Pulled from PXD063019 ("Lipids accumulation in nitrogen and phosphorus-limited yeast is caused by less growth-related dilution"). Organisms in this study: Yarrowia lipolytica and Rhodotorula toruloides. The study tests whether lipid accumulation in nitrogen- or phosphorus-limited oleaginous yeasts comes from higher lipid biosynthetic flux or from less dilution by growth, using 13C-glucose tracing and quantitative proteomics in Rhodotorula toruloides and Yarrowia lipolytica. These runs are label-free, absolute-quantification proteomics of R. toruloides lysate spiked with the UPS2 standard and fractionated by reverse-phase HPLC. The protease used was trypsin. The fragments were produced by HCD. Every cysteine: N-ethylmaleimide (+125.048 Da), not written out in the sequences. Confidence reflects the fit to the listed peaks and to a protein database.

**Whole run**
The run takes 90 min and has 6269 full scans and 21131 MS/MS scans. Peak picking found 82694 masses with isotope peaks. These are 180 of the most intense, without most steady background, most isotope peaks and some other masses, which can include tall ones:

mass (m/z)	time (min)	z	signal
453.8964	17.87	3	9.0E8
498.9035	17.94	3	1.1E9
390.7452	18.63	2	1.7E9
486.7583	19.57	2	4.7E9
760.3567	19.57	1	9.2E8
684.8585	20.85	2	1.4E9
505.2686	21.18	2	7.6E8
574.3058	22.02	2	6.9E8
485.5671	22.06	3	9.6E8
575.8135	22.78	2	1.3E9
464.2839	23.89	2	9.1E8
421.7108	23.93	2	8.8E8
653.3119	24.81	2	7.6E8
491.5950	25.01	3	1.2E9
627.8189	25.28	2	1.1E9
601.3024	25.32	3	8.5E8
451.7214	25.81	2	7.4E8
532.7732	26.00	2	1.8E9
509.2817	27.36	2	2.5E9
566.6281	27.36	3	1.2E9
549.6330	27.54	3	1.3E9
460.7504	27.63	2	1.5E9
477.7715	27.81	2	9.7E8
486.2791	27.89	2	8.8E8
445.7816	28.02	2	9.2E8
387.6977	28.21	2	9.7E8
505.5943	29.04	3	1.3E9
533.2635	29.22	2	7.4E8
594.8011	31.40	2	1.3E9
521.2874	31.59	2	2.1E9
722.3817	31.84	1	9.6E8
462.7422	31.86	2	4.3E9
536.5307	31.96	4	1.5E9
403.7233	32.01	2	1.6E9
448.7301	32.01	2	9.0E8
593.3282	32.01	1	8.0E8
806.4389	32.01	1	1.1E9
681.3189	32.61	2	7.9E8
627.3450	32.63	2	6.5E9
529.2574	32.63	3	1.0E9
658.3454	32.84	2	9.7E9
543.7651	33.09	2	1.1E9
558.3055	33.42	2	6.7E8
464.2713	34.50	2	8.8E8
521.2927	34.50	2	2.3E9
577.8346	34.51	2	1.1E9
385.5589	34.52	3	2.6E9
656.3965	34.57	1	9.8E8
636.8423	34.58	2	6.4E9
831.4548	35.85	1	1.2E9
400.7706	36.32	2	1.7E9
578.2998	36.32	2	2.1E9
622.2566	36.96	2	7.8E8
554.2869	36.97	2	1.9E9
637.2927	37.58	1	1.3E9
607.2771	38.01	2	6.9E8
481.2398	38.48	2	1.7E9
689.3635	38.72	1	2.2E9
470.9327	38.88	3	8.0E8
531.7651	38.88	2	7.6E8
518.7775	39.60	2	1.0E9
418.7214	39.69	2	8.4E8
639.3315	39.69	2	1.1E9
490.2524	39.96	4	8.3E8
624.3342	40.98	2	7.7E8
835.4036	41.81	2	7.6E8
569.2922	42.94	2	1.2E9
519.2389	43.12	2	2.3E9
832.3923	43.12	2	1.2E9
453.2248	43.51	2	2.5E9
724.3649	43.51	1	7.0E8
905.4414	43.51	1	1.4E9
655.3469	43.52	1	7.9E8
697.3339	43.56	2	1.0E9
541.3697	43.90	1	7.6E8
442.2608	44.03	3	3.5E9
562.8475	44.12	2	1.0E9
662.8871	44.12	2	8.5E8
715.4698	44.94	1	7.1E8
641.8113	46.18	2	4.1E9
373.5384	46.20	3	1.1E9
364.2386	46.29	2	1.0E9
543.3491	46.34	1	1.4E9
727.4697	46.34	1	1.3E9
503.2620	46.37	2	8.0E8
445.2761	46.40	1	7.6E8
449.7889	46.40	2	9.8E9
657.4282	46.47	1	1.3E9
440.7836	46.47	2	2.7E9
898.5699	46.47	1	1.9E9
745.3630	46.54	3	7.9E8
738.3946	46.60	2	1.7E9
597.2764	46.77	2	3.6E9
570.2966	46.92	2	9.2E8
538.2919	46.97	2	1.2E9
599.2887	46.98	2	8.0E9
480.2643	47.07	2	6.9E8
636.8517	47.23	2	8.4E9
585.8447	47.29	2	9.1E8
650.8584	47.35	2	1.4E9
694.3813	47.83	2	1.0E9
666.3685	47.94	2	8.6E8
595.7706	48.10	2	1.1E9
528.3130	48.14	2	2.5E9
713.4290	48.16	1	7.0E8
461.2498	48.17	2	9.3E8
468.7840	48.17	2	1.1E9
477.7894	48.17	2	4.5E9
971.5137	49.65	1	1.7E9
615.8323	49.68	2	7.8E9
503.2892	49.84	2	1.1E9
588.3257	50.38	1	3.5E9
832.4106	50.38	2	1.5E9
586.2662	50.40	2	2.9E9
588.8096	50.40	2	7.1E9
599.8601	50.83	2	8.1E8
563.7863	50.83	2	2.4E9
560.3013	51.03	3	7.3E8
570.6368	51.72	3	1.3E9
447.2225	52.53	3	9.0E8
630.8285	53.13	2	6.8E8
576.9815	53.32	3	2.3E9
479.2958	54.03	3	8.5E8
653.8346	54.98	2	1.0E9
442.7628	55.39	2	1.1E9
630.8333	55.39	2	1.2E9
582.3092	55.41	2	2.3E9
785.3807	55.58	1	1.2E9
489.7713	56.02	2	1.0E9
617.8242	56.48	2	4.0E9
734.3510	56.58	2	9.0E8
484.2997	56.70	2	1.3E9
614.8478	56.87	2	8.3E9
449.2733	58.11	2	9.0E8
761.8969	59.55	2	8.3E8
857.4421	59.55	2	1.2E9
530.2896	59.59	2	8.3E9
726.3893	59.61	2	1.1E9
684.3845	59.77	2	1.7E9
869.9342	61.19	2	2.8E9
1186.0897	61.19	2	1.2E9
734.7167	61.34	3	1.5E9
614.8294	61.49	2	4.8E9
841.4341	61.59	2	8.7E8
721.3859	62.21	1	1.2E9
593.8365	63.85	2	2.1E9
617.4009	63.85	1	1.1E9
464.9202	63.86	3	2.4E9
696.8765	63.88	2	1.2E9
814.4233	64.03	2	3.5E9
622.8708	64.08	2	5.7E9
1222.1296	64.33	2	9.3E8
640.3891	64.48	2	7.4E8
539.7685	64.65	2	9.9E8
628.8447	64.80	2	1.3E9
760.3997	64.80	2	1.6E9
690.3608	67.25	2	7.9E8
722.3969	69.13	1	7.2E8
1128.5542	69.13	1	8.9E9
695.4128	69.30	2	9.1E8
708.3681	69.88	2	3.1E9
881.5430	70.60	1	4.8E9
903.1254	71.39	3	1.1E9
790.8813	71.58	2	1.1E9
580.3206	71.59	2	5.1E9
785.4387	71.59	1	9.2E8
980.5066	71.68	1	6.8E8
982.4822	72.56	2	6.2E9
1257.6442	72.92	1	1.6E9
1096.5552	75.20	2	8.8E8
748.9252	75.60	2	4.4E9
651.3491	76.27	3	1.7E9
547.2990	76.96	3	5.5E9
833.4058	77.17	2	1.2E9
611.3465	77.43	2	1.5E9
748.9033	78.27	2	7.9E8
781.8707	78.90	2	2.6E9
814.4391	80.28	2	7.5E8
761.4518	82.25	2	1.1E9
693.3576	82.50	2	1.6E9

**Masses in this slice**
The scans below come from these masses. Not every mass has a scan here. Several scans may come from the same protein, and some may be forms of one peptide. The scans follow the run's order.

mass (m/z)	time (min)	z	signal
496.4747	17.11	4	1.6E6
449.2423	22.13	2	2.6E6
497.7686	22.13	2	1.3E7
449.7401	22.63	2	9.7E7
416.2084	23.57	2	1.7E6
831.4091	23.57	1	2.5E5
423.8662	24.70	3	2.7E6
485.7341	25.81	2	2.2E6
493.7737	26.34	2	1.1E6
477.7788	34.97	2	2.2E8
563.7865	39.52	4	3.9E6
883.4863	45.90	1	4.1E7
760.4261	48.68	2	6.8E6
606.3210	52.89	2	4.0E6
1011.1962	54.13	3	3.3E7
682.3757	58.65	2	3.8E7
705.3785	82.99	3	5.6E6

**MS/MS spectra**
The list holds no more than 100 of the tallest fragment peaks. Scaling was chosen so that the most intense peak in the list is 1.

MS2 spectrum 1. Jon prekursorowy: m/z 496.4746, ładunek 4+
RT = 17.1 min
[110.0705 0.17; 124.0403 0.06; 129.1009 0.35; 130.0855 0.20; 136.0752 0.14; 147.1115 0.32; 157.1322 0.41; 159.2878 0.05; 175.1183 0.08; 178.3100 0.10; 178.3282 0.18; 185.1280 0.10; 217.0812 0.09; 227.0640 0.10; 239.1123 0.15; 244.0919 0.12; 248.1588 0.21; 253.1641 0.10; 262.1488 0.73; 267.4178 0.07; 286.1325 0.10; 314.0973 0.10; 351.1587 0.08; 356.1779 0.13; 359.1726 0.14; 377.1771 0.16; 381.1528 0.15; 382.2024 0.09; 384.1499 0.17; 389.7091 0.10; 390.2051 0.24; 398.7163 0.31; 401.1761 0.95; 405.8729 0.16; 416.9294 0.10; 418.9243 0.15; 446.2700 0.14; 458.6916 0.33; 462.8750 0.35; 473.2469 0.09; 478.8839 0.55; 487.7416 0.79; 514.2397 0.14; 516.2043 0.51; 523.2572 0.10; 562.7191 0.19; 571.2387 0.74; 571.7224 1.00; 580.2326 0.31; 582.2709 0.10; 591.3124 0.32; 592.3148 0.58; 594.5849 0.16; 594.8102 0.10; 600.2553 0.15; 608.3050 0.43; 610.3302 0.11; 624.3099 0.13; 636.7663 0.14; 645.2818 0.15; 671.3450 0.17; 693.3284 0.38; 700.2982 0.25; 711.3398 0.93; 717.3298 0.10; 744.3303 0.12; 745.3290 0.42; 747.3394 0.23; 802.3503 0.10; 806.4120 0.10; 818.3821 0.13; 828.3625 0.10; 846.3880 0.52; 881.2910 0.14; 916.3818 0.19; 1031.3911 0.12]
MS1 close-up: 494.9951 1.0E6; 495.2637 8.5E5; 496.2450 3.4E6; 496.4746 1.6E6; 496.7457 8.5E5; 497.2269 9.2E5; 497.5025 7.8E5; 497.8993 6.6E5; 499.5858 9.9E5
Annotated peaks: 175.1183: y1 +R, 262.1488: y2 +S, 377.1771: y3 +D, 514.2397: y4 +H, 286.1325: y5 2+ +G, 700.2982: y6 +E, 916.3818: y8 +SE, 458.6916: y8 2+, 1031.3911: y9 +D, 516.2043: y9 2+, 580.2326: y10 2+ +Q, 600.2553: y16 3+, 185.1280: b2 +AI, 624.3099: b6, 711.3398: b7 +S, 356.1779: b7 2+, 571.7224: y10-NH3 2+, 693.3284: b7-H2O, 806.4120: b8-H2O, 157.1322: a2, 217.0812: internal-SE, 239.1123: internal-TH, 244.0919: internal-QD, 110.0705: immonium H
Potential peptides:
1. AITHSNSLQDSEEGHDSR, probability 99%
From: BY PROTMAP: gi|472586628|gb|EMS24147.1| Zn(2)-C6 fungal-type transcription factor [Rhodosporidium toruloides NP11] gi|647398036|emb|CDR41618.1| RHTO0S06e03532g1_1 [Rhodosporidium toruloides] (FGENESH: predicted gene_3.327, A0A0K3CBU4)

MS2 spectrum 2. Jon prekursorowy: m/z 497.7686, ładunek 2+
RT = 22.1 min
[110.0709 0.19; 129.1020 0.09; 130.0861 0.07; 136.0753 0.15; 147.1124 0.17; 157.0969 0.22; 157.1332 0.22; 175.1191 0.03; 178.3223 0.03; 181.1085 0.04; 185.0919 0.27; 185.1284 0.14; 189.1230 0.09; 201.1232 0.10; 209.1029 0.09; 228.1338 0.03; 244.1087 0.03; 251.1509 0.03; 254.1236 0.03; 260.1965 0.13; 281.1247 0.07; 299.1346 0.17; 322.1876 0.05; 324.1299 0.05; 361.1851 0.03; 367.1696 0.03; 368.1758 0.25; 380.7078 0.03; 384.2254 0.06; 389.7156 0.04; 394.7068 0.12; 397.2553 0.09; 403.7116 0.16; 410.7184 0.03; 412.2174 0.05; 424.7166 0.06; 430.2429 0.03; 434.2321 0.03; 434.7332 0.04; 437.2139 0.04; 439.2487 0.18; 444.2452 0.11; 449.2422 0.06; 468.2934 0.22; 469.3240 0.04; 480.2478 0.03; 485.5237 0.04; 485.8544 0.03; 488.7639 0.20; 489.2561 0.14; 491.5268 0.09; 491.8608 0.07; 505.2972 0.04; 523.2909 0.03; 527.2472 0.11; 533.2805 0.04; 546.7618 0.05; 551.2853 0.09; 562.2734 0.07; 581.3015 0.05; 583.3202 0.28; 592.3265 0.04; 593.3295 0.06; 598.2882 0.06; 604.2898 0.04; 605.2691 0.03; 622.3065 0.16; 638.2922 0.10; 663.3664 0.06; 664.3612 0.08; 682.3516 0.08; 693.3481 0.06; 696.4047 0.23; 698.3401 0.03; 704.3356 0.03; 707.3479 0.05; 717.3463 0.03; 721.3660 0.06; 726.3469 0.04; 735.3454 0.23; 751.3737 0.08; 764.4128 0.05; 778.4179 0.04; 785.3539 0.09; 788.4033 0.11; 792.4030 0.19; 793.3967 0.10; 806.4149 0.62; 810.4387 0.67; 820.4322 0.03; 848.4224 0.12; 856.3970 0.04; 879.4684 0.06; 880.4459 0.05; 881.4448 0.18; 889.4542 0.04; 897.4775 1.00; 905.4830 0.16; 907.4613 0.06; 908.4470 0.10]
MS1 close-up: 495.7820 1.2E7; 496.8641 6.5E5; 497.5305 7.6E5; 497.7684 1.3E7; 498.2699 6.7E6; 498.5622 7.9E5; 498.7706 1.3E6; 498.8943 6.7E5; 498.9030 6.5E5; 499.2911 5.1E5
Annotated peaks: 147.1124: y1 +K, 260.1965: y2 +I, 397.2553: y3 +H, 468.2934: y4 +A, 583.3202: y5 +D, 696.4047: y6 +L, 810.4387: y7 +N, 897.4775: y8 +S, 449.2422: y8 2+, 185.0919: b2 +PS, 299.1346: b3 +N, 412.2174: b4 +L, 527.2472: b5 +D, 598.2882: b6 +A, 735.3454: b7 +H, 368.1758: b7 2+, 848.4224: b8 +I, 424.7166: b8 2+, 129.1020: y1-H2O, 130.0861: y1-NH3, 879.4684: y8-H2O, 880.4459: y8-NH3, 281.1247: b3-H2O, 157.0969: a2, 384.2254: a4, 707.3479: a7, 820.4322: a8, 488.7639: precursor-H2O 2+, 489.2561: precursor-NH3 2+, 181.1085: internal-AH-CO, 209.1029: internal-AH, 228.1338: internal-NL, 251.1509: internal-HI, 322.1876: internal-AHI, 324.1299: internal-DAH, 437.2139: internal-LDAH, 110.0709: immonium H
Potential peptides:
1. PSNLDAHIK, probability 99%
From: RHTO0S23e00782g1_1 (RHTO0S_23e00782g, A0A061BMB6)

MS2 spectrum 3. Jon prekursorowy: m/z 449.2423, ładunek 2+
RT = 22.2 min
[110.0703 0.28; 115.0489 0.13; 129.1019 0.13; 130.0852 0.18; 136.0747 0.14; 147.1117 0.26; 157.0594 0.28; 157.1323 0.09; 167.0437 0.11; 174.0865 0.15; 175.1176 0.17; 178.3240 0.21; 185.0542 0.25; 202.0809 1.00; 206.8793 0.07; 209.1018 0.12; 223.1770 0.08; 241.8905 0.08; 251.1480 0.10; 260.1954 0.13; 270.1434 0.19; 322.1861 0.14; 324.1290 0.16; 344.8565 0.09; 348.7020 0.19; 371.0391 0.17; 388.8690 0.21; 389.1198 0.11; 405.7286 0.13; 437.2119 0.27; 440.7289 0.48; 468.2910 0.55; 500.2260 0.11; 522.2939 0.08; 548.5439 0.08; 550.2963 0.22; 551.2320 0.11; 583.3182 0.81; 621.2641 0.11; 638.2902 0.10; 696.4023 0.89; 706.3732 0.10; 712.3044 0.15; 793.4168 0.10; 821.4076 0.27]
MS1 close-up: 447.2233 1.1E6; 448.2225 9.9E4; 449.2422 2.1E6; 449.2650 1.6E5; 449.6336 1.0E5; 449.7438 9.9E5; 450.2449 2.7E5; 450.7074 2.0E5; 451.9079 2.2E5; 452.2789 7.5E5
Against scan 2, the neutral mass is about 97.05 Da lighter. The two peak together, so the shorter may have broken off the longer in the ion source. The peaks in common include that scan's y1, y2, y4, y5 and y6. Moved by the same mass: that scan's b3 to 202.0809 (b2 here), b7 to 638.2902 (b6 here).
Annotated peaks: 147.1117: y1 +K, 260.1954: y2 +I, 468.2910: y4 +AH, 583.3182: y5 +D, 696.4023: y6 +L, 348.7020: y6 2+, 405.7286: y7 2+ +N, 202.0809: b2 +SN, 638.2902: b6, 129.1019: y1-H2O, 130.0852: y1-NH3, 793.4168: y7-NH3, 185.0542: b2-NH3, 621.2641: b6-NH3, 174.0865: a2, 440.7289: precursor-NH3 2+, 209.1018: internal-AH, 251.1480: internal-HI, 322.1861: internal-AHI, 324.1290: internal-DAH, 437.2119: internal-LDAH, 110.0703: immonium H
Potential peptides:
1. SNLDAHIK, probability 99%
From: RHTO0S23e00782g1_1 (RHTO0S_23e00782g, A0A061BMB6)

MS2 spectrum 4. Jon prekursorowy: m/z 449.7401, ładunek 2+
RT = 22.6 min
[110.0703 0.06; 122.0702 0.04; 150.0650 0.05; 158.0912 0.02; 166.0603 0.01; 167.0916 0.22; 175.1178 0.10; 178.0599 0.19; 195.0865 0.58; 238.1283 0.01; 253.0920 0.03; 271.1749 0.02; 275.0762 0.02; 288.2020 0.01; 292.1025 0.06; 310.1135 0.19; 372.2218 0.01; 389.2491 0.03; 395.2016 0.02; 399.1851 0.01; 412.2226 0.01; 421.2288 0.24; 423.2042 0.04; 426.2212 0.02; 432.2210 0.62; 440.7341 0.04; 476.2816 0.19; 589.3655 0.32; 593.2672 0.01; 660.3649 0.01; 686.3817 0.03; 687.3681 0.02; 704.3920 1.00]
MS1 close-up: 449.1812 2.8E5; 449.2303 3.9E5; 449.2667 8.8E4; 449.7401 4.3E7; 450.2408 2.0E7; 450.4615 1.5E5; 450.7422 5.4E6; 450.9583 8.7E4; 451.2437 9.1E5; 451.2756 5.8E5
Annotated peaks: 175.1178: y1 +R, 288.2020: y2 +L, 389.2491: y3 +T, 476.2816: y4 +S, 589.3655: y5 +L, 704.3920: y6 +D, 421.2288: y7 2+ +H, 195.0865: b2 +GH, 310.1135: b3 +D, 158.0912: y1-NH3, 271.1749: y2-NH3, 372.2218: y3-NH3, 686.3817: y6-H2O, 687.3681: y6-NH3, 412.2226: y7-H2O 2+, 292.1025: b3-H2O, 593.2672: b6-H2O, 167.0916: a2, 440.7341: precursor-H2O 2+, 253.0920: internal-HD, 110.0703: immonium H
Potential peptides:
1. GHDLSTLR, probability 99%
From: Acetyl-coenzyme A synthetase (AAT19DRAFT_14597, A0A2T0A8A9)

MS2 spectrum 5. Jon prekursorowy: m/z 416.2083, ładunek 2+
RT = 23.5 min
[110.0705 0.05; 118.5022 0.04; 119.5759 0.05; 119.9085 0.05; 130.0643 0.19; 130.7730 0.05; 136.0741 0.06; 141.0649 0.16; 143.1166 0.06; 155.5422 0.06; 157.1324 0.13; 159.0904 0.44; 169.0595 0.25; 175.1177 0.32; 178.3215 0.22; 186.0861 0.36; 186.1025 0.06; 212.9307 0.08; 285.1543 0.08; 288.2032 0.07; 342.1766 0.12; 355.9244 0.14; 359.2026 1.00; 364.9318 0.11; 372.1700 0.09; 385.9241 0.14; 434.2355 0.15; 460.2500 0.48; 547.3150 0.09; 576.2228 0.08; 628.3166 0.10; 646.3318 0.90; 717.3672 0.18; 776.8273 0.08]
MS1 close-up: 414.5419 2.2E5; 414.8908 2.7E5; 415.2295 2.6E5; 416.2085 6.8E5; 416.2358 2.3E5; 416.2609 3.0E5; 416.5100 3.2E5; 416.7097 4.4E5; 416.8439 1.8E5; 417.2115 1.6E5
Annotated peaks: 175.1177: y1 +R, 359.2026: y3 +PS, 460.2500: y4 +T, 646.3318: y5 +W, 186.0861: b2 +AN, 372.1700: b3 +W, 342.1766: y3-NH3, 628.3166: y5-H2O, 169.0595: b2-NH3, 159.0904: immonium W
Potential peptides:
1. ANWTPSR, probability 95%
From: FGENESH: predicted gene_10.64 protein (FGENESH: predicted gene_10.64, A0A0K3CQA6)

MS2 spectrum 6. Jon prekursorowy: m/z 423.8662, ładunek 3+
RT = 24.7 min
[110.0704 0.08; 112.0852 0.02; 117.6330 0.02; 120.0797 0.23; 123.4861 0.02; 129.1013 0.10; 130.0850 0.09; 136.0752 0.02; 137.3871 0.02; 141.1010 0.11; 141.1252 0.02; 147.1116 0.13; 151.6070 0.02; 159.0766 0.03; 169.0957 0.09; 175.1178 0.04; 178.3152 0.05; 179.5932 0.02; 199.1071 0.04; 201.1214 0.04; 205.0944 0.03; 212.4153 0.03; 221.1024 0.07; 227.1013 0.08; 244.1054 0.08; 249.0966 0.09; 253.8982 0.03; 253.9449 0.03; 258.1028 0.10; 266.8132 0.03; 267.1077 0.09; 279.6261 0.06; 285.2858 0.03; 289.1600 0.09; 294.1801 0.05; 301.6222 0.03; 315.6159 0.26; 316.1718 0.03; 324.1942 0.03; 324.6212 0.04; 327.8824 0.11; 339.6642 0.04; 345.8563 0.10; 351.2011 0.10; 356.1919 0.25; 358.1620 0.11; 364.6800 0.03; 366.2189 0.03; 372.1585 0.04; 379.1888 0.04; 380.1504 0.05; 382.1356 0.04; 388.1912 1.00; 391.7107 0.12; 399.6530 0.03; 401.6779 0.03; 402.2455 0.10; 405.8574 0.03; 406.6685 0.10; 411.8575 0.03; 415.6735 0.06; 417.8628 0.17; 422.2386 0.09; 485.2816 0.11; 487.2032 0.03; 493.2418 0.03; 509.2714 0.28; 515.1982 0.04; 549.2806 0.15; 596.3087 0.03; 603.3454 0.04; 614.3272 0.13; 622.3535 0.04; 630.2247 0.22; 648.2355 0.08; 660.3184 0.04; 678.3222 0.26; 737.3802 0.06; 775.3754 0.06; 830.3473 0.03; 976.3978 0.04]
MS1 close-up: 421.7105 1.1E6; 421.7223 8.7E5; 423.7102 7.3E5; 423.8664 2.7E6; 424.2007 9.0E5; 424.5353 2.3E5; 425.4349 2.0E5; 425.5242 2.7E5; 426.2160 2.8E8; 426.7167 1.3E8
Annotated peaks: 147.1116: y1 +K, 294.1801: y2 +F, 351.2011: y3 +G, 422.2386: y4 +A, 509.2714: y5 +S, 622.3535: y6 +L, 737.3802: y7 +D, 267.1077: b2 +EH, 648.2355: b5 +EHD, 324.6212: b5 2+, 129.1013: y1-H2O, 130.0850: y1-NH3, 493.2418: y9-H2O 2+, 249.0966: b2-H2O, 515.1982: b4-H2O, 258.1028: b4-H2O 2+, 630.2247: b5-H2O, 315.6159: b5-H2O 2+, 372.1585: b6-H2O 2+, 830.3473: b7-H2O, 415.6735: b7-H2O 2+, 417.8628: precursor-H2O 3+, 382.1356: internal-EHD, 110.0704: immonium H, 120.0797: immonium F
Potential peptides:
1. EHEHDLSAGFK, probability 99%
From: FGENESH: predicted gene_10.64 protein (FGENESH: predicted gene_10.64, A0A0K3CQA6)

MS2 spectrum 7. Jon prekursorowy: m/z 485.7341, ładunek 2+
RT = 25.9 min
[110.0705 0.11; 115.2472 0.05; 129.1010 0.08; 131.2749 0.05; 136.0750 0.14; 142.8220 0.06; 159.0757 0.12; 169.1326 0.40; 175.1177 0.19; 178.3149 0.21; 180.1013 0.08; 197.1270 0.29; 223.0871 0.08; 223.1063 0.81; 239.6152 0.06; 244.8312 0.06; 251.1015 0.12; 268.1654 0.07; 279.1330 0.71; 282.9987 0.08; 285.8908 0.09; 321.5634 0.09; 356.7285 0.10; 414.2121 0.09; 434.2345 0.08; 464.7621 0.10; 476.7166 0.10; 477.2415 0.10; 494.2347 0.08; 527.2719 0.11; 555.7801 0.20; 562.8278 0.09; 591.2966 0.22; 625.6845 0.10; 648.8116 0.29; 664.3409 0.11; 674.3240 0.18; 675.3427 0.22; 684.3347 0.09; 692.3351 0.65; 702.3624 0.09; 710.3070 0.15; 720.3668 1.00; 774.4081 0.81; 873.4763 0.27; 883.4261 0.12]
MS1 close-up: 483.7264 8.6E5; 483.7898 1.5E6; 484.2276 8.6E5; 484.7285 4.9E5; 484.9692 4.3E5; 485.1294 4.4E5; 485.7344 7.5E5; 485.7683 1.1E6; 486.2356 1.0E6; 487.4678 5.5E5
Annotated peaks: 279.1330: y2 +PY, 720.3668: y6, 883.4261: y7 +Y, 251.1015: b2 +SY, 494.2347: b4 +SR, 692.3351: b6 +PT, 702.3624: y6-H2O, 674.3240: b6-H2O, 223.1063: a2, 664.3409: a6, 136.0750: immonium Y
Potential peptides:
1. SYSRPTPY, probability 99%
From: BY PROTMAP: gi|472585203|gb|EMS22769.1| transcriptional activator Myb [Rhodosporidium toruloides NP11] gi|647400030|emb|CDR45123.1| RHTO0S10e05248g1_1 [Rhodosporidium toruloides] (FGENESH: predicted gene_6.187, A0A0K3CCE1)

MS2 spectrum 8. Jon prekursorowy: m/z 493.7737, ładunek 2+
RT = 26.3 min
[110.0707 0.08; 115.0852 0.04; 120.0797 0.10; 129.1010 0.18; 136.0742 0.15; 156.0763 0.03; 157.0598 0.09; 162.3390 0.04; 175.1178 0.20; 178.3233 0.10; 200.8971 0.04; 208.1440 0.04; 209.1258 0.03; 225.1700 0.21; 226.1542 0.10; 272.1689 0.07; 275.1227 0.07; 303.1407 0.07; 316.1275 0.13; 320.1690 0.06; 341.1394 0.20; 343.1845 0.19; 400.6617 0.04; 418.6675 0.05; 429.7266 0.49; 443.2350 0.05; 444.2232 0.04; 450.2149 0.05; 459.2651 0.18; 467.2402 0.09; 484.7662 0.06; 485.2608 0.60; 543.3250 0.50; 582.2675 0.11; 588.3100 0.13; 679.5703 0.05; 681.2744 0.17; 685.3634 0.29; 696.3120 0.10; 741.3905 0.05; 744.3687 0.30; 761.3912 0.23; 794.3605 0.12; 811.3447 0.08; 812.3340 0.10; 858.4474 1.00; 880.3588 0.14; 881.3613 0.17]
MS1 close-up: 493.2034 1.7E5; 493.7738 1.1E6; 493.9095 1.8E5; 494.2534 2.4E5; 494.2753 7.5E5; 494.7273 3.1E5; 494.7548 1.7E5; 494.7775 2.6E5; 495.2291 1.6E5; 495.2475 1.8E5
Annotated peaks: 175.1178: y1 +R, 543.3250: y5, 272.1689: y5 2+, 761.3912: y6 +W(diox), 858.4474: y7 +P, 429.7266: y7 2+, 226.1542: b2 +KP, 444.2232: b3 +W(diox), 741.3905: b6 +PSI, 744.3687: y6-NH3, 208.1440: b2-H2O, 209.1258: b2-NH3, 484.7662: precursor-H2O 2+, 485.2608: precursor-NH3 2+, 316.1275: internal-PW(diox)
Potential peptides:
1. KPW(diox)PSIAR, probability 90%
From: Acetyl-coenzyme A synthetase (AAT19DRAFT_14597, A0A2T0A8A9)

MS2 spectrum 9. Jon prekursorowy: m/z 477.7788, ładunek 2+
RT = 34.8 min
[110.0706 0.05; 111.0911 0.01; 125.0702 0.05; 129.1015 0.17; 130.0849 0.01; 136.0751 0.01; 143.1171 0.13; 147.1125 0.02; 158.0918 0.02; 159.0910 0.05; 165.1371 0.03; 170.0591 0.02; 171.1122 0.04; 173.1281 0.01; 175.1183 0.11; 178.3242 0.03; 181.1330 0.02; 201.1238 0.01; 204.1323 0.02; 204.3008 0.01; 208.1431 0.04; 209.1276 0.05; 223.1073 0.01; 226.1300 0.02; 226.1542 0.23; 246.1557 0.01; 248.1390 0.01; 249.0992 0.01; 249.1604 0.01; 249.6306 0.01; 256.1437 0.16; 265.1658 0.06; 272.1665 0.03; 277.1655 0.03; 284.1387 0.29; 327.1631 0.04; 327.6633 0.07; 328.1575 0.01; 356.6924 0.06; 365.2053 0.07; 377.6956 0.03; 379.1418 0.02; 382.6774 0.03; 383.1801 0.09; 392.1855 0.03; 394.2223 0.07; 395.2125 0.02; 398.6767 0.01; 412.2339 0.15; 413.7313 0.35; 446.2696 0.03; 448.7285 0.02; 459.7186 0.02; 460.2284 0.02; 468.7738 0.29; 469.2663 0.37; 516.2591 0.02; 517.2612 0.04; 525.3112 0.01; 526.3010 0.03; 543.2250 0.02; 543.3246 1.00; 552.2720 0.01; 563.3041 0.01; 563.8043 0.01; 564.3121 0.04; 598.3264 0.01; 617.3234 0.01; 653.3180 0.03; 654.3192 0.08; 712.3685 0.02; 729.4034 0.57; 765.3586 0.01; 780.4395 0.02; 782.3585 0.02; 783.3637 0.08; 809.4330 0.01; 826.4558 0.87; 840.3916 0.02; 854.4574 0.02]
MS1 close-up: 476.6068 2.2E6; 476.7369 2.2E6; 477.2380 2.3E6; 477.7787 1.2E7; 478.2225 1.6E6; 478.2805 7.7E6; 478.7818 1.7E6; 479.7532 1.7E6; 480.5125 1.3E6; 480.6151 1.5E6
Compared with scan 8, this peptide measures about 31.99 Da lighter. The peaks in common include that scan's b2, y1, y5 and y5 2+. Shifted by that mass, divided by the ion's charge: that scan's b3 to 412.2339, y6 to 729.4034, y7 to 826.4558, y7 2+ to 413.7313.
Annotated peaks: 175.1183: y1 +R, 246.1557: y2 +A, 446.2696: y4 +SI, 543.3246: y5 +P, 272.1665: y5 2+, 729.4034: y6 +W, 365.2053: y6 2+, 826.4558: y7 +P, 413.7313: y7 2+, 226.1542: b2 +KP, 412.2339: b3 +W, 780.4395: b7, 158.0918: y1-NH3, 525.3112: y5-H2O, 526.3010: y5-NH3, 356.6924: y6-NH3 2+, 809.4330: y7-NH3, 208.1431: b2-H2O, 209.1276: b2-NH3, 394.2223: b3-H2O, 468.7738: precursor-H2O 2+, 469.2663: precursor-NH3 2+, 173.1281: internal-SI-CO, 201.1238: internal-SI, 256.1437: internal-PW-CO, 284.1387: internal-PW, 159.0910: immonium W
Potential peptides:
1. KPWPSIAR, probability 99%
From: Acetyl-coenzyme A synthetase (AAT19DRAFT_14597, A0A2T0A8A9)

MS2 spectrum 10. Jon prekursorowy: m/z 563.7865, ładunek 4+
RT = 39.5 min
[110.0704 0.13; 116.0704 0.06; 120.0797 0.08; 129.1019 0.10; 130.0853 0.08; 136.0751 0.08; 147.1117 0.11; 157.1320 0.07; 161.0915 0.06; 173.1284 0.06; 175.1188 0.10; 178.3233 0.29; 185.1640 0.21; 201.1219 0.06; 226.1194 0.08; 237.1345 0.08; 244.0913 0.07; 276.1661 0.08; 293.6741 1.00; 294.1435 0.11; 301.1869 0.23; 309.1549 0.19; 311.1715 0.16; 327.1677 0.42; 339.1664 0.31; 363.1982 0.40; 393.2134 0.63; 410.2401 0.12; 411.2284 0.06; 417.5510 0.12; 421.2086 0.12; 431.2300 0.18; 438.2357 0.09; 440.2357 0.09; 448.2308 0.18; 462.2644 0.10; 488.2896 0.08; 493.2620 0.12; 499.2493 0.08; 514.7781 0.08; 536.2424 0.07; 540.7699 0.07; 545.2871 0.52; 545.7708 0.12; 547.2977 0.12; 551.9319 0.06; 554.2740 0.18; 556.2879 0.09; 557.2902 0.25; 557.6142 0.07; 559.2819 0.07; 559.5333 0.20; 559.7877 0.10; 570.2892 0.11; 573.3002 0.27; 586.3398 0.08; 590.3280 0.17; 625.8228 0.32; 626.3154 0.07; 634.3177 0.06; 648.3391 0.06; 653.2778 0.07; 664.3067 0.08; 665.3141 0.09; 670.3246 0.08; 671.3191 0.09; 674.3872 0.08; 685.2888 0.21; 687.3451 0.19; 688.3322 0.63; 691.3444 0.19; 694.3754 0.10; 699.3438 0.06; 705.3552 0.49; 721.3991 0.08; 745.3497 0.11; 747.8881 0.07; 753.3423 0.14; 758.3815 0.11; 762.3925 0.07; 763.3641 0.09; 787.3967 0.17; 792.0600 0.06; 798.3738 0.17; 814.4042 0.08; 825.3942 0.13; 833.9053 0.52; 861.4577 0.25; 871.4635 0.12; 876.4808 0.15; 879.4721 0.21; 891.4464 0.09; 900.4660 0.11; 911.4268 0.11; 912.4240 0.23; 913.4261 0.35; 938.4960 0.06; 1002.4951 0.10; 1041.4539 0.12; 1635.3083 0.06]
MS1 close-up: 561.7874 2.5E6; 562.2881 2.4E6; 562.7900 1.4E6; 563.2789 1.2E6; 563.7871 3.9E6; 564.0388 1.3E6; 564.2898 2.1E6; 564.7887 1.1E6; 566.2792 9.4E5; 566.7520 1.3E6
Annotated peaks: 175.1188: y1 +R, 586.3398: y5, 293.6741: y5 2+, 493.2620: y9 2+, 557.2902: y10 2+ +Q, 625.8228: y11 2+ +H, 417.5510: y11 3+, 691.3444: y12 2+ +M, 747.8881: y13 2+ +L, 758.3815: b7, 871.4635: b8 +L, 1002.4951: b9 +M, 570.2892: b10 2+ +H, 634.3177: b11 2+ +Q, 833.9053: b15 2+, 825.3942: b15-NH3 2+, 559.2819: precursor-H2O 4+, 559.5333: precursor-NH3 4+, 110.0704: immonium H, 559.7877: precursor-NH3 4+ M+1
Potential peptides:
1. SREGISQLMHQGNIDARPSR, probability 90%
From: BY PROTMAP: gi|472586628|gb|EMS24147.1| Zn(2)-C6 fungal-type transcription factor [Rhodosporidium toruloides NP11] gi|647398036|emb|CDR41618.1| RHTO0S06e03532g1_1 [Rhodosporidium toruloides] (FGENESH: predicted gene_3.327, A0A0K3CBU4)

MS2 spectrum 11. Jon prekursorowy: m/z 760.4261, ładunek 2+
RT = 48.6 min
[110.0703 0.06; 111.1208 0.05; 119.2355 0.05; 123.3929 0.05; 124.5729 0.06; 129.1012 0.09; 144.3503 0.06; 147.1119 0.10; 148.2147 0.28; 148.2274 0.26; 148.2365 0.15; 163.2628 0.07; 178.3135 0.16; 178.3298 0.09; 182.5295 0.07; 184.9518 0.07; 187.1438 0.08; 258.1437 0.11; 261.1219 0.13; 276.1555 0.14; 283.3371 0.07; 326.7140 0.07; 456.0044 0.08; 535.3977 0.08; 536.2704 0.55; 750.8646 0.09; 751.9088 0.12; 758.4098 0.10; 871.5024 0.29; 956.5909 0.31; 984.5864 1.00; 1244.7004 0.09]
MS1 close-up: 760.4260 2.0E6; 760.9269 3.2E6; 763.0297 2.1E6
Annotated peaks: 147.1119: y1 +K, 276.1555: y2 +E, 536.2704: y4 +PY, 758.4098: b7, 871.5024: b8 +L, 984.5864: b9 +L, 1244.7004: b11 +PY, 129.1012: y1-H2O, 258.1437: y2-H2O, 956.5909: a9, 751.9088: precursor-NH3 2+, 261.1219: internal-PY
Potential peptides:
1. RTIQTASLLPYEK, probability 90%
From: fructose-2,6-bisphosphate 2-phosphatase (AAT19DRAFT_15195, A0A2T0A6I4)

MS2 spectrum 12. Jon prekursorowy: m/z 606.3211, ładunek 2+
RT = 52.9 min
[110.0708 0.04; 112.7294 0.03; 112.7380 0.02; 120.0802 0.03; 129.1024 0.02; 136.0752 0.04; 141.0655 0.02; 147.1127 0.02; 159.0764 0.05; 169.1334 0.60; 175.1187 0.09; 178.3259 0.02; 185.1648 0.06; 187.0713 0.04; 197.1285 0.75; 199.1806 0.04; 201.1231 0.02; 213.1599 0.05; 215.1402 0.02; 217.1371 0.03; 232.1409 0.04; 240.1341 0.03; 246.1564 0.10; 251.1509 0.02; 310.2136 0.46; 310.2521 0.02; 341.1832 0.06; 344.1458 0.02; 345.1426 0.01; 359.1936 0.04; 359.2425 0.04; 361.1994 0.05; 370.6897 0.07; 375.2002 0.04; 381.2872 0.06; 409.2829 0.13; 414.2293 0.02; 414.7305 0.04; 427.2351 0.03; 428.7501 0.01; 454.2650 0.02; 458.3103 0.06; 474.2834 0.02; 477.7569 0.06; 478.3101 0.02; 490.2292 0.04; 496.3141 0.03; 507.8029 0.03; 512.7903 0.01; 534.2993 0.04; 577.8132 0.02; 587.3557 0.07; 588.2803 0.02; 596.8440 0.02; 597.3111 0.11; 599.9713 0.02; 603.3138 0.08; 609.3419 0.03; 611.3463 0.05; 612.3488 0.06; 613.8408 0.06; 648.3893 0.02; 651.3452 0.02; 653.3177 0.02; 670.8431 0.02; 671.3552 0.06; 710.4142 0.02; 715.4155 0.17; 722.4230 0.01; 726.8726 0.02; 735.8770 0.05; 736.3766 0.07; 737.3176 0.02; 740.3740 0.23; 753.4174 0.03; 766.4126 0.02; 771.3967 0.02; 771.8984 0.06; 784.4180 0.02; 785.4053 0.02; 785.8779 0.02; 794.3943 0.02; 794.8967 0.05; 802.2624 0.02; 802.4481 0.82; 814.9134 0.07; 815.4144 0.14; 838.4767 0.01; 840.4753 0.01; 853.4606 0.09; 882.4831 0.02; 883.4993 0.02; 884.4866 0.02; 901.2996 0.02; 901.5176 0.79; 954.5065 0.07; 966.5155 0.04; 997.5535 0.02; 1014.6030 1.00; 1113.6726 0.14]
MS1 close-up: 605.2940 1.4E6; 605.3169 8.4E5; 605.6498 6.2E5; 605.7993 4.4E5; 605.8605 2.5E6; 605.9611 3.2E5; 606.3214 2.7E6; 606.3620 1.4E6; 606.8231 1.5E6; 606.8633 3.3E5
Annotated peaks: 175.1187: y1 +R, 246.1564: y2 +A, 375.2002: y3 +E, 490.2292: y4 +D, 603.3138: y5 +L, 740.3740: y6 +H, 370.6897: y6 2+, 853.4606: y7 +I, 427.2351: y7 2+, 954.5065: y8 +T, 477.7569: y8 2+, 534.2993: y9 2+ +L, 577.8132: y10 2+ +S, 359.1936: b4, 609.3419: b6 +IH, 722.4230: b7 +L, 240.1341: b3-H2O, 341.1832: b4-H2O, 454.2650: b5-H2O, 110.0708: immonium H
Potential peptides:
1. GSLTIHLDEAR, probability 99%
From: Uncharacterized protein (FGENESH: predicted gene_9.223, A0A0K3CP98)

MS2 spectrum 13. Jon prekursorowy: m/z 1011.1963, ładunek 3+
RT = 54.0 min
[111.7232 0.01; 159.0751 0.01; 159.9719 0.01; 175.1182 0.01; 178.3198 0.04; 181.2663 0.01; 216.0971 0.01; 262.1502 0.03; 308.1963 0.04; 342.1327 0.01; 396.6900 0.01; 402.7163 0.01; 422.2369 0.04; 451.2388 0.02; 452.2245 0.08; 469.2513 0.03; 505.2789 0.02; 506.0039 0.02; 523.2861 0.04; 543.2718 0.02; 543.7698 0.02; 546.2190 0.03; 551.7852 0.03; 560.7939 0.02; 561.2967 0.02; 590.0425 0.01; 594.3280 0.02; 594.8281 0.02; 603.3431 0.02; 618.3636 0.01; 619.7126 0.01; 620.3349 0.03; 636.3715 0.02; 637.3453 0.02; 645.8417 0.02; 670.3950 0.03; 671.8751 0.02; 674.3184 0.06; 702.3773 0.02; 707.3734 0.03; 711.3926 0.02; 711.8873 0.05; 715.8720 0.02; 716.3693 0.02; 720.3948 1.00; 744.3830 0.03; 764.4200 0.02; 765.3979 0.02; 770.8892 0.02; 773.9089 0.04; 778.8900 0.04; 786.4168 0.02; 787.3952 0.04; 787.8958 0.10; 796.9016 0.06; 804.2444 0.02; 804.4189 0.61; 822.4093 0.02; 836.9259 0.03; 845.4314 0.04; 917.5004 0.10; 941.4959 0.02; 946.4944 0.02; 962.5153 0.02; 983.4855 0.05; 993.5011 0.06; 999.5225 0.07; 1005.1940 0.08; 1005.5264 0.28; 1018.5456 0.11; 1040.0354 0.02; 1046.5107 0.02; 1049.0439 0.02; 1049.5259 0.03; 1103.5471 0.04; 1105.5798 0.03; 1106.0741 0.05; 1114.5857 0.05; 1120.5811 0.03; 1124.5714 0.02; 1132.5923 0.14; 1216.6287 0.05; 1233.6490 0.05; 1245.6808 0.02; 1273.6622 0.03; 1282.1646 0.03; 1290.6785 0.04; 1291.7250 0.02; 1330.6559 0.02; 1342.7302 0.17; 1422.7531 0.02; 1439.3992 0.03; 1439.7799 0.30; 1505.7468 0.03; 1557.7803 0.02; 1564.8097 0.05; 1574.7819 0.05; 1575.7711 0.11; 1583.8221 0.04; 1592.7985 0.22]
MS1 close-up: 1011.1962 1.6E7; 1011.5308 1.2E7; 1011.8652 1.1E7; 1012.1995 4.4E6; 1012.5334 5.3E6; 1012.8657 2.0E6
Annotated peaks: 175.1182: y1 +R, 262.1502: y2 +S, 620.3349: y6, 707.3734: y7 +S, 804.4189: y8 +P, 402.7163: y8 2+, 917.5004: y9 +L, 1018.5456: y10 +T, 1132.5923: y11 +N, 1245.6808: y12 +I, 1342.7302: y13 +P, 671.8751: y13 2+, 1439.7799: y14 +P, 720.3948: y14 2+, 1583.8221: y16 +GS, 1282.1646: y27 2+, 469.2513: b4, 962.5153: b9, 1120.5811: b11 +TG, 560.7939: b11 2+, 1233.6490: b12 +I, 1290.6785: b13 +G, 645.8417: b13 2+, 1505.7468: b16 +GTG, 1592.7985: b17 +S, 796.9016: b17 2+, 845.4314: b18 2+ +P, 1114.5857: b23 2+, 786.4168: y8-H2O, 787.3952: y8-NH3, 1422.7531: y14-NH3, 711.3926: y14-H2O 2+, 711.8873: y14-NH3 2+, 451.2388: b4-H2O, 452.2245: b4-NH3, 1046.5107: b10-NH3, 1103.5471: b11-NH3, 551.7852: b11-H2O 2+, 1216.6287: b12-NH3, 1273.6622: b13-NH3, 1330.6559: b14-NH3, 715.8720: b15-H2O 2+, 716.3693: b15-NH3 2+, 744.3830: b16-H2O 2+, 1574.7819: b17-H2O, 1575.7711: b17-NH3, 787.8958: b17-H2O 2+, 836.9259: b18-NH3 2+, 941.4959: b20-H2O 2+, 1049.0439: b22-H2O 2+, 1049.5259: b22-NH3 2+, 1105.5798: b23-H2O 2+, 1106.0741: b23-NH3 2+, 1564.8097: a17, 1005.1940: precursor-H2O 3+, 1005.5264: precursor-NH3 3+, 159.0751: internal-TG, 216.0971: internal-NT, 308.1963: internal-PPI, 422.2369: internal-PPIN, 523.2861: internal-PPINT, 543.2718: internal-PSGTTV, 636.3715: internal-PPINTL, 561.2967: b11 2+ M+1
Potential peptides:
1. QPSRPPPTTTGIGGTGSPPINTLPSGTTVSR, probability 99%
From: fructose-2,6-bisphosphate 2-phosphatase (AAT19DRAFT_15195, A0A2T0A6I4)

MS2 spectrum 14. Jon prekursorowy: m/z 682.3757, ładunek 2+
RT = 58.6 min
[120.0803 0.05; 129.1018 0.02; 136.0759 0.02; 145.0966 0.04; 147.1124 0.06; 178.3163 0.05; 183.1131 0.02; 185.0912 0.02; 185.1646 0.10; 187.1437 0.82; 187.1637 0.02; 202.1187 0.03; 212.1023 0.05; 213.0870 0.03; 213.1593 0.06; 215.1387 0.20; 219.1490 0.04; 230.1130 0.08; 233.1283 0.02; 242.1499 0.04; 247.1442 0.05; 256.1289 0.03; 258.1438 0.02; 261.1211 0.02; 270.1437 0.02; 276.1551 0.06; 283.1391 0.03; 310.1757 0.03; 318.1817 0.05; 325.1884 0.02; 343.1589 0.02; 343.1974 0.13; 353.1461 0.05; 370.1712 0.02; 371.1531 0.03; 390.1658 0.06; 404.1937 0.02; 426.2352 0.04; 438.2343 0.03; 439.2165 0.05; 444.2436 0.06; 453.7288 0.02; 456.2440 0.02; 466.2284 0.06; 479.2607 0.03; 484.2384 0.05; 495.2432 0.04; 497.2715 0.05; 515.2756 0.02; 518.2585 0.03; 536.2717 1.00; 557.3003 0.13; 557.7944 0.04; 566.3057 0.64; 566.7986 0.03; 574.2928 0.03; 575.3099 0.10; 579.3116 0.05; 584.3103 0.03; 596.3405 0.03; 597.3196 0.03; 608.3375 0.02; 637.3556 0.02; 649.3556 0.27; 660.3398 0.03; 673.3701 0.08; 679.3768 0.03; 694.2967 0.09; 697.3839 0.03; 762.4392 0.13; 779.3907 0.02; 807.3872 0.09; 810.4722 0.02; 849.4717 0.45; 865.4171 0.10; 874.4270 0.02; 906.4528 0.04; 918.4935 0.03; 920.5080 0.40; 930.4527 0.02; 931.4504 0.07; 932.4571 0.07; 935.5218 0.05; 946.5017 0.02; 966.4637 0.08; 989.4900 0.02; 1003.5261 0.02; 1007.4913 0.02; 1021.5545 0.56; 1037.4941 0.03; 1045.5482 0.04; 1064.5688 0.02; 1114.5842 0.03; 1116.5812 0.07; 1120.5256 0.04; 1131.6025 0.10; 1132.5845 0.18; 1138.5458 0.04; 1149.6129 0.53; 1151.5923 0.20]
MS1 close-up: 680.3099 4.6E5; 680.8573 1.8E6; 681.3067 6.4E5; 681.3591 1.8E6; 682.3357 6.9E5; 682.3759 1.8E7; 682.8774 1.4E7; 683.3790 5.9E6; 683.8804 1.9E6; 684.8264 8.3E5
Compared with scan 11, the neutral mass is about 156.10 Da lighter. Shared peaks include scan 11's y1, y2 and y4.
Annotated peaks: 147.1124: y1 +K, 276.1551: y2 +E, 439.2165: y3 +Y, 536.2717: y4 +P, 649.3556: y5 +L, 762.4392: y6 +L, 849.4717: y7 +S, 920.5080: y8 +A, 1021.5545: y9 +T, 1149.6129: y10 +Q, 575.3099: y10 2+, 215.1387: b2 +TI, 343.1974: b3 +Q, 444.2436: b4 +T, 129.1018: y1-H2O, 258.1438: y2-H2O, 518.2585: y4-H2O, 1131.6025: y10-H2O, 1132.5845: y10-NH3, 566.3057: y10-H2O 2+, 566.7986: y10-NH3 2+, 325.1884: b3-H2O, 426.2352: b4-H2O, 497.2715: b5-H2O, 697.3839: b7-H2O, 810.4722: b8-H2O, 187.1437: a2, 673.3701: precursor-H2O 2+, 202.1187: internal-QT-CO, 212.1023: internal-QT-H2O, 230.1130: internal-QT, 233.1283: internal-PY-CO, 242.1499: internal-IQ, 261.1211: internal-PY, 390.1658: internal-PYE, 136.0759: immonium Y
Potential peptides:
1. TIQTASLLPYEK, probability 99%
From: fructose-2,6-bisphosphate 2-phosphatase (AAT19DRAFT_15195, A0A2T0A6I4)

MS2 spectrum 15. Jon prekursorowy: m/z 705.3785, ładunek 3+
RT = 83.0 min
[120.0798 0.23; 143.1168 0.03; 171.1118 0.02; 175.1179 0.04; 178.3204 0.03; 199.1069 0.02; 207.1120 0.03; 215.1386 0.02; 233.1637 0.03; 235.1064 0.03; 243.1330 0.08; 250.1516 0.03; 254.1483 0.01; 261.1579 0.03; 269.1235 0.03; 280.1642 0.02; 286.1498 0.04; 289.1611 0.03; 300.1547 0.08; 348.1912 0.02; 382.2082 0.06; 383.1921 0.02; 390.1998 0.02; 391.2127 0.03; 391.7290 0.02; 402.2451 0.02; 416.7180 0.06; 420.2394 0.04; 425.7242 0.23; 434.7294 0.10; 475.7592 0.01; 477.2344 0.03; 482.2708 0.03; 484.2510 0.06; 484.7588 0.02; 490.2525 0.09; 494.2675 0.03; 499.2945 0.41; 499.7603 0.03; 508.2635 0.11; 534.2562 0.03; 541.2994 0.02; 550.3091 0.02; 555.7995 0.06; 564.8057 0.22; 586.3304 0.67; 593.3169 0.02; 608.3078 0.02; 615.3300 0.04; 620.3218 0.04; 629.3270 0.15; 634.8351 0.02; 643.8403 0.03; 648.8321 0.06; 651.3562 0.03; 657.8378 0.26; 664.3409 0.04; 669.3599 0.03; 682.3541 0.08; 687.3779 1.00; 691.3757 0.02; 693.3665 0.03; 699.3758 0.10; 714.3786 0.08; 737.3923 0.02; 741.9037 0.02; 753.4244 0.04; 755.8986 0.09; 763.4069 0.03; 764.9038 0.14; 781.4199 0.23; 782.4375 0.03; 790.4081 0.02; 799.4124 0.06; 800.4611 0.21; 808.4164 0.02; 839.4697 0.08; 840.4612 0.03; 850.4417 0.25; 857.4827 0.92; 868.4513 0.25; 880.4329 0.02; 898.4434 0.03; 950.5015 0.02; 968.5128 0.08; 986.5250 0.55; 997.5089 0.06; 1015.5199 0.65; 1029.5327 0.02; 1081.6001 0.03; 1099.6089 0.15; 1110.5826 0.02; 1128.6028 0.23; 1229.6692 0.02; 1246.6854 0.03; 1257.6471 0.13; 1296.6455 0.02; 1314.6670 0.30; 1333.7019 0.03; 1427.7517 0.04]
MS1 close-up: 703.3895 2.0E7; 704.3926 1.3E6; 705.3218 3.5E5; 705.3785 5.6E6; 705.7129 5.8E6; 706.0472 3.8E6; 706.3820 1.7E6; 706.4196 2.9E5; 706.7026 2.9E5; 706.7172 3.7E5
Annotated peaks: 175.1179: y1 +R, 289.1611: y2 +N, 402.2451: y3 +L, 499.2945: y4 +P, 250.1516: y4 2+, 586.3304: y5 +S, 687.3779: y6 +T, 800.4611: y7 +L, 857.4827: y8 +G, 986.5250: y9 +E, 1099.6089: y10 +L, 550.3091: y10 2+, 1246.6854: y11 +F, 1333.7019: y12 +S, 286.1498: b2 +ER, 484.2510: b4 +PT, 682.3541: b6 +PT, 781.4199: b7 +V, 391.2127: b7 2+, 868.4513: b8 +S, 434.7294: b8 2+, 1015.5199: b9 +F, 508.2635: b9 2+, 1128.6028: b10 +L, 564.8057: b10 2+, 1257.6471: b11 +E, 629.3270: b11 2+, 1314.6670: b12 +G, 657.8378: b12 2+, 1427.7517: b13 +L, 714.3786: b13 2+, 764.9038: b14 2+ +T, 808.4164: b15 2+ +S, 482.2708: y4-NH3, 391.7290: y7-H2O 2+, 839.4697: y8-H2O, 840.4612: y8-NH3, 420.2394: y8-H2O 2+, 968.5128: y9-H2O, 484.7588: y9-H2O 2+, 1081.6001: y10-H2O, 541.2994: y10-H2O 2+, 615.3300: y11-NH3 2+, 269.1235: b2-NH3, 664.3409: b6-H2O, 763.4069: b7-H2O, 382.2082: b7-H2O 2+, 850.4417: b8-H2O, 425.7242: b8-H2O 2+, 997.5089: b9-H2O, 1110.5826: b10-H2O, 555.7995: b10-H2O 2+, 620.3218: b11-H2O 2+, 1296.6455: b12-H2O, 648.8321: b12-H2O 2+, 755.8986: b14-H2O 2+, 799.4124: b15-H2O 2+, 753.4244: a7, 699.3758: precursor-H2O 3+, 143.1168: internal-GL-CO, 171.1118: internal-GL, 199.1069: internal-PT, 207.1120: internal-SF-CO, 215.1386: internal-LT, 233.1637: internal-FL-CO, 235.1064: internal-SF, 243.1330: internal-LE, 261.1579: internal-FL, 300.1547: internal-TPT, 348.1912: internal-SFL, 390.1998: internal-FLE, 477.2344: internal-SFLE, 120.0798: immonium F
Potential peptides:
1. ERPTPTVSFLEGLTSPLNR, probability 99%
From: Uncharacterized protein (FGENESH: predicted gene_9.223, A0A0K3CP98)

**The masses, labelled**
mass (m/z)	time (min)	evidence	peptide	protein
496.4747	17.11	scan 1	AITHSNSLQDSEEGHDSR	BY PROTMAP: gi|472586628|gb|EMS24147.1| Zn(2)-C6 fungal-type transcription factor [Rhodosporidium toruloides NP11] gi|647398036|emb|CDR41618.1| RHTO0S06e03532g1_1 [Rhodosporidium toruloides] (A0A0K3CBU4)
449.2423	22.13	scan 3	SNLDAHIK	RHTO0S23e00782g1_1 (A0A061BMB6)
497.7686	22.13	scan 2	PSNLDAHIK	RHTO0S23e00782g1_1 (A0A061BMB6)
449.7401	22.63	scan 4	GHDLSTLR	Acetyl-coenzyme A synthetase (A0A2T0A8A9)
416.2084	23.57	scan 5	ANWTPSR	FGENESH: predicted gene_10.64 protein (A0A0K3CQA6)
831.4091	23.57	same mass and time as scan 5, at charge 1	ANWTPSR	FGENESH: predicted gene_10.64 protein (A0A0K3CQA6)
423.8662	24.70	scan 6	EHEHDLSAGFK	FGENESH: predicted gene_10.64 protein (A0A0K3CQA6)
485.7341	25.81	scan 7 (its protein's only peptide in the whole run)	SYSRPTPY	BY PROTMAP: gi|472585203|gb|EMS22769.1| transcriptional activator Myb [Rhodosporidium toruloides NP11] gi|647400030|emb|CDR45123.1| RHTO0S10e05248g1_1 [Rhodosporidium toruloides] (A0A0K3CCE1) (rests on one peptide)
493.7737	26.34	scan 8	KPW(diox)PSIAR	Acetyl-coenzyme A synthetase (A0A2T0A8A9)
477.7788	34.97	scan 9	KPWPSIAR	Acetyl-coenzyme A synthetase (A0A2T0A8A9)
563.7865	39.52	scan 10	SREGISQLMHQGNIDARPSR	BY PROTMAP: gi|472586628|gb|EMS24147.1| Zn(2)-C6 fungal-type transcription factor [Rhodosporidium toruloides NP11] gi|647398036|emb|CDR41618.1| RHTO0S06e03532g1_1 [Rhodosporidium toruloides] (A0A0K3CBU4)
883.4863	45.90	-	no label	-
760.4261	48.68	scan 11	RTIQTASLLPYEK	fructose-2,6-bisphosphate 2-phosphatase (A0A2T0A6I4)
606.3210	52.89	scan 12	GSLTIHLDEAR	Uncharacterized protein (A0A0K3CP98)
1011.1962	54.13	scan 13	QPSRPPPTTTGIGGTGSPPINTLPSGTTVSR	fructose-2,6-bisphosphate 2-phosphatase (A0A2T0A6I4)
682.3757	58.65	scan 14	TIQTASLLPYEK	fructose-2,6-bisphosphate 2-phosphatase (A0A2T0A6I4)
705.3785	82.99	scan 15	ERPTPTVSFLEGLTSPLNR	Uncharacterized protein (A0A0K3CP98)

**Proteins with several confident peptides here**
- Scans 1 and 10: 2 peptides of BY PROTMAP: gi|472586628|gb|EMS24147.1| Zn(2)-C6 fungal-type transcription factor [Rhodosporidium toruloides NP11] gi|647398036|emb|CDR41618.1| RHTO0S06e03532g1_1 [Rhodosporidium toruloides] (FGENESH: predicted gene_3.327, A0A0K3CBU4). These scans cover residues 152-171 and 593-610 of its 913 residues.
- Scans 2 and 3: 2 peptides of RHTO0S23e00782g1_1 (RHTO0S_23e00782g, A0A061BMB6). These scans cover residues 2-10 of its 170 residues.
- Scans 4, 8 and 9: 2 peptides of Acetyl-coenzyme A synthetase (AAT19DRAFT_14597, A0A2T0A8A9). These scans cover residues 380-387 and 476-483 of its 660 residues.
- Scans 5 and 6: 2 peptides of FGENESH: predicted gene_10.64 protein (FGENESH: predicted gene_10.64, A0A0K3CQA6). These scans cover residues 296-313 of its 1029 residues.
- Scans 11, 13 and 14: 3 peptides of fructose-2,6-bisphosphate 2-phosphatase (AAT19DRAFT_15195, A0A2T0A6I4). These scans cover residues 24-54 and 491-503 of its 670 residues.
- Scans 12 and 15: 2 peptides of Uncharacterized protein (FGENESH: predicted gene_9.223, A0A0K3CP98). These scans cover residues 546-564 and 816-826 of its 1291 residues.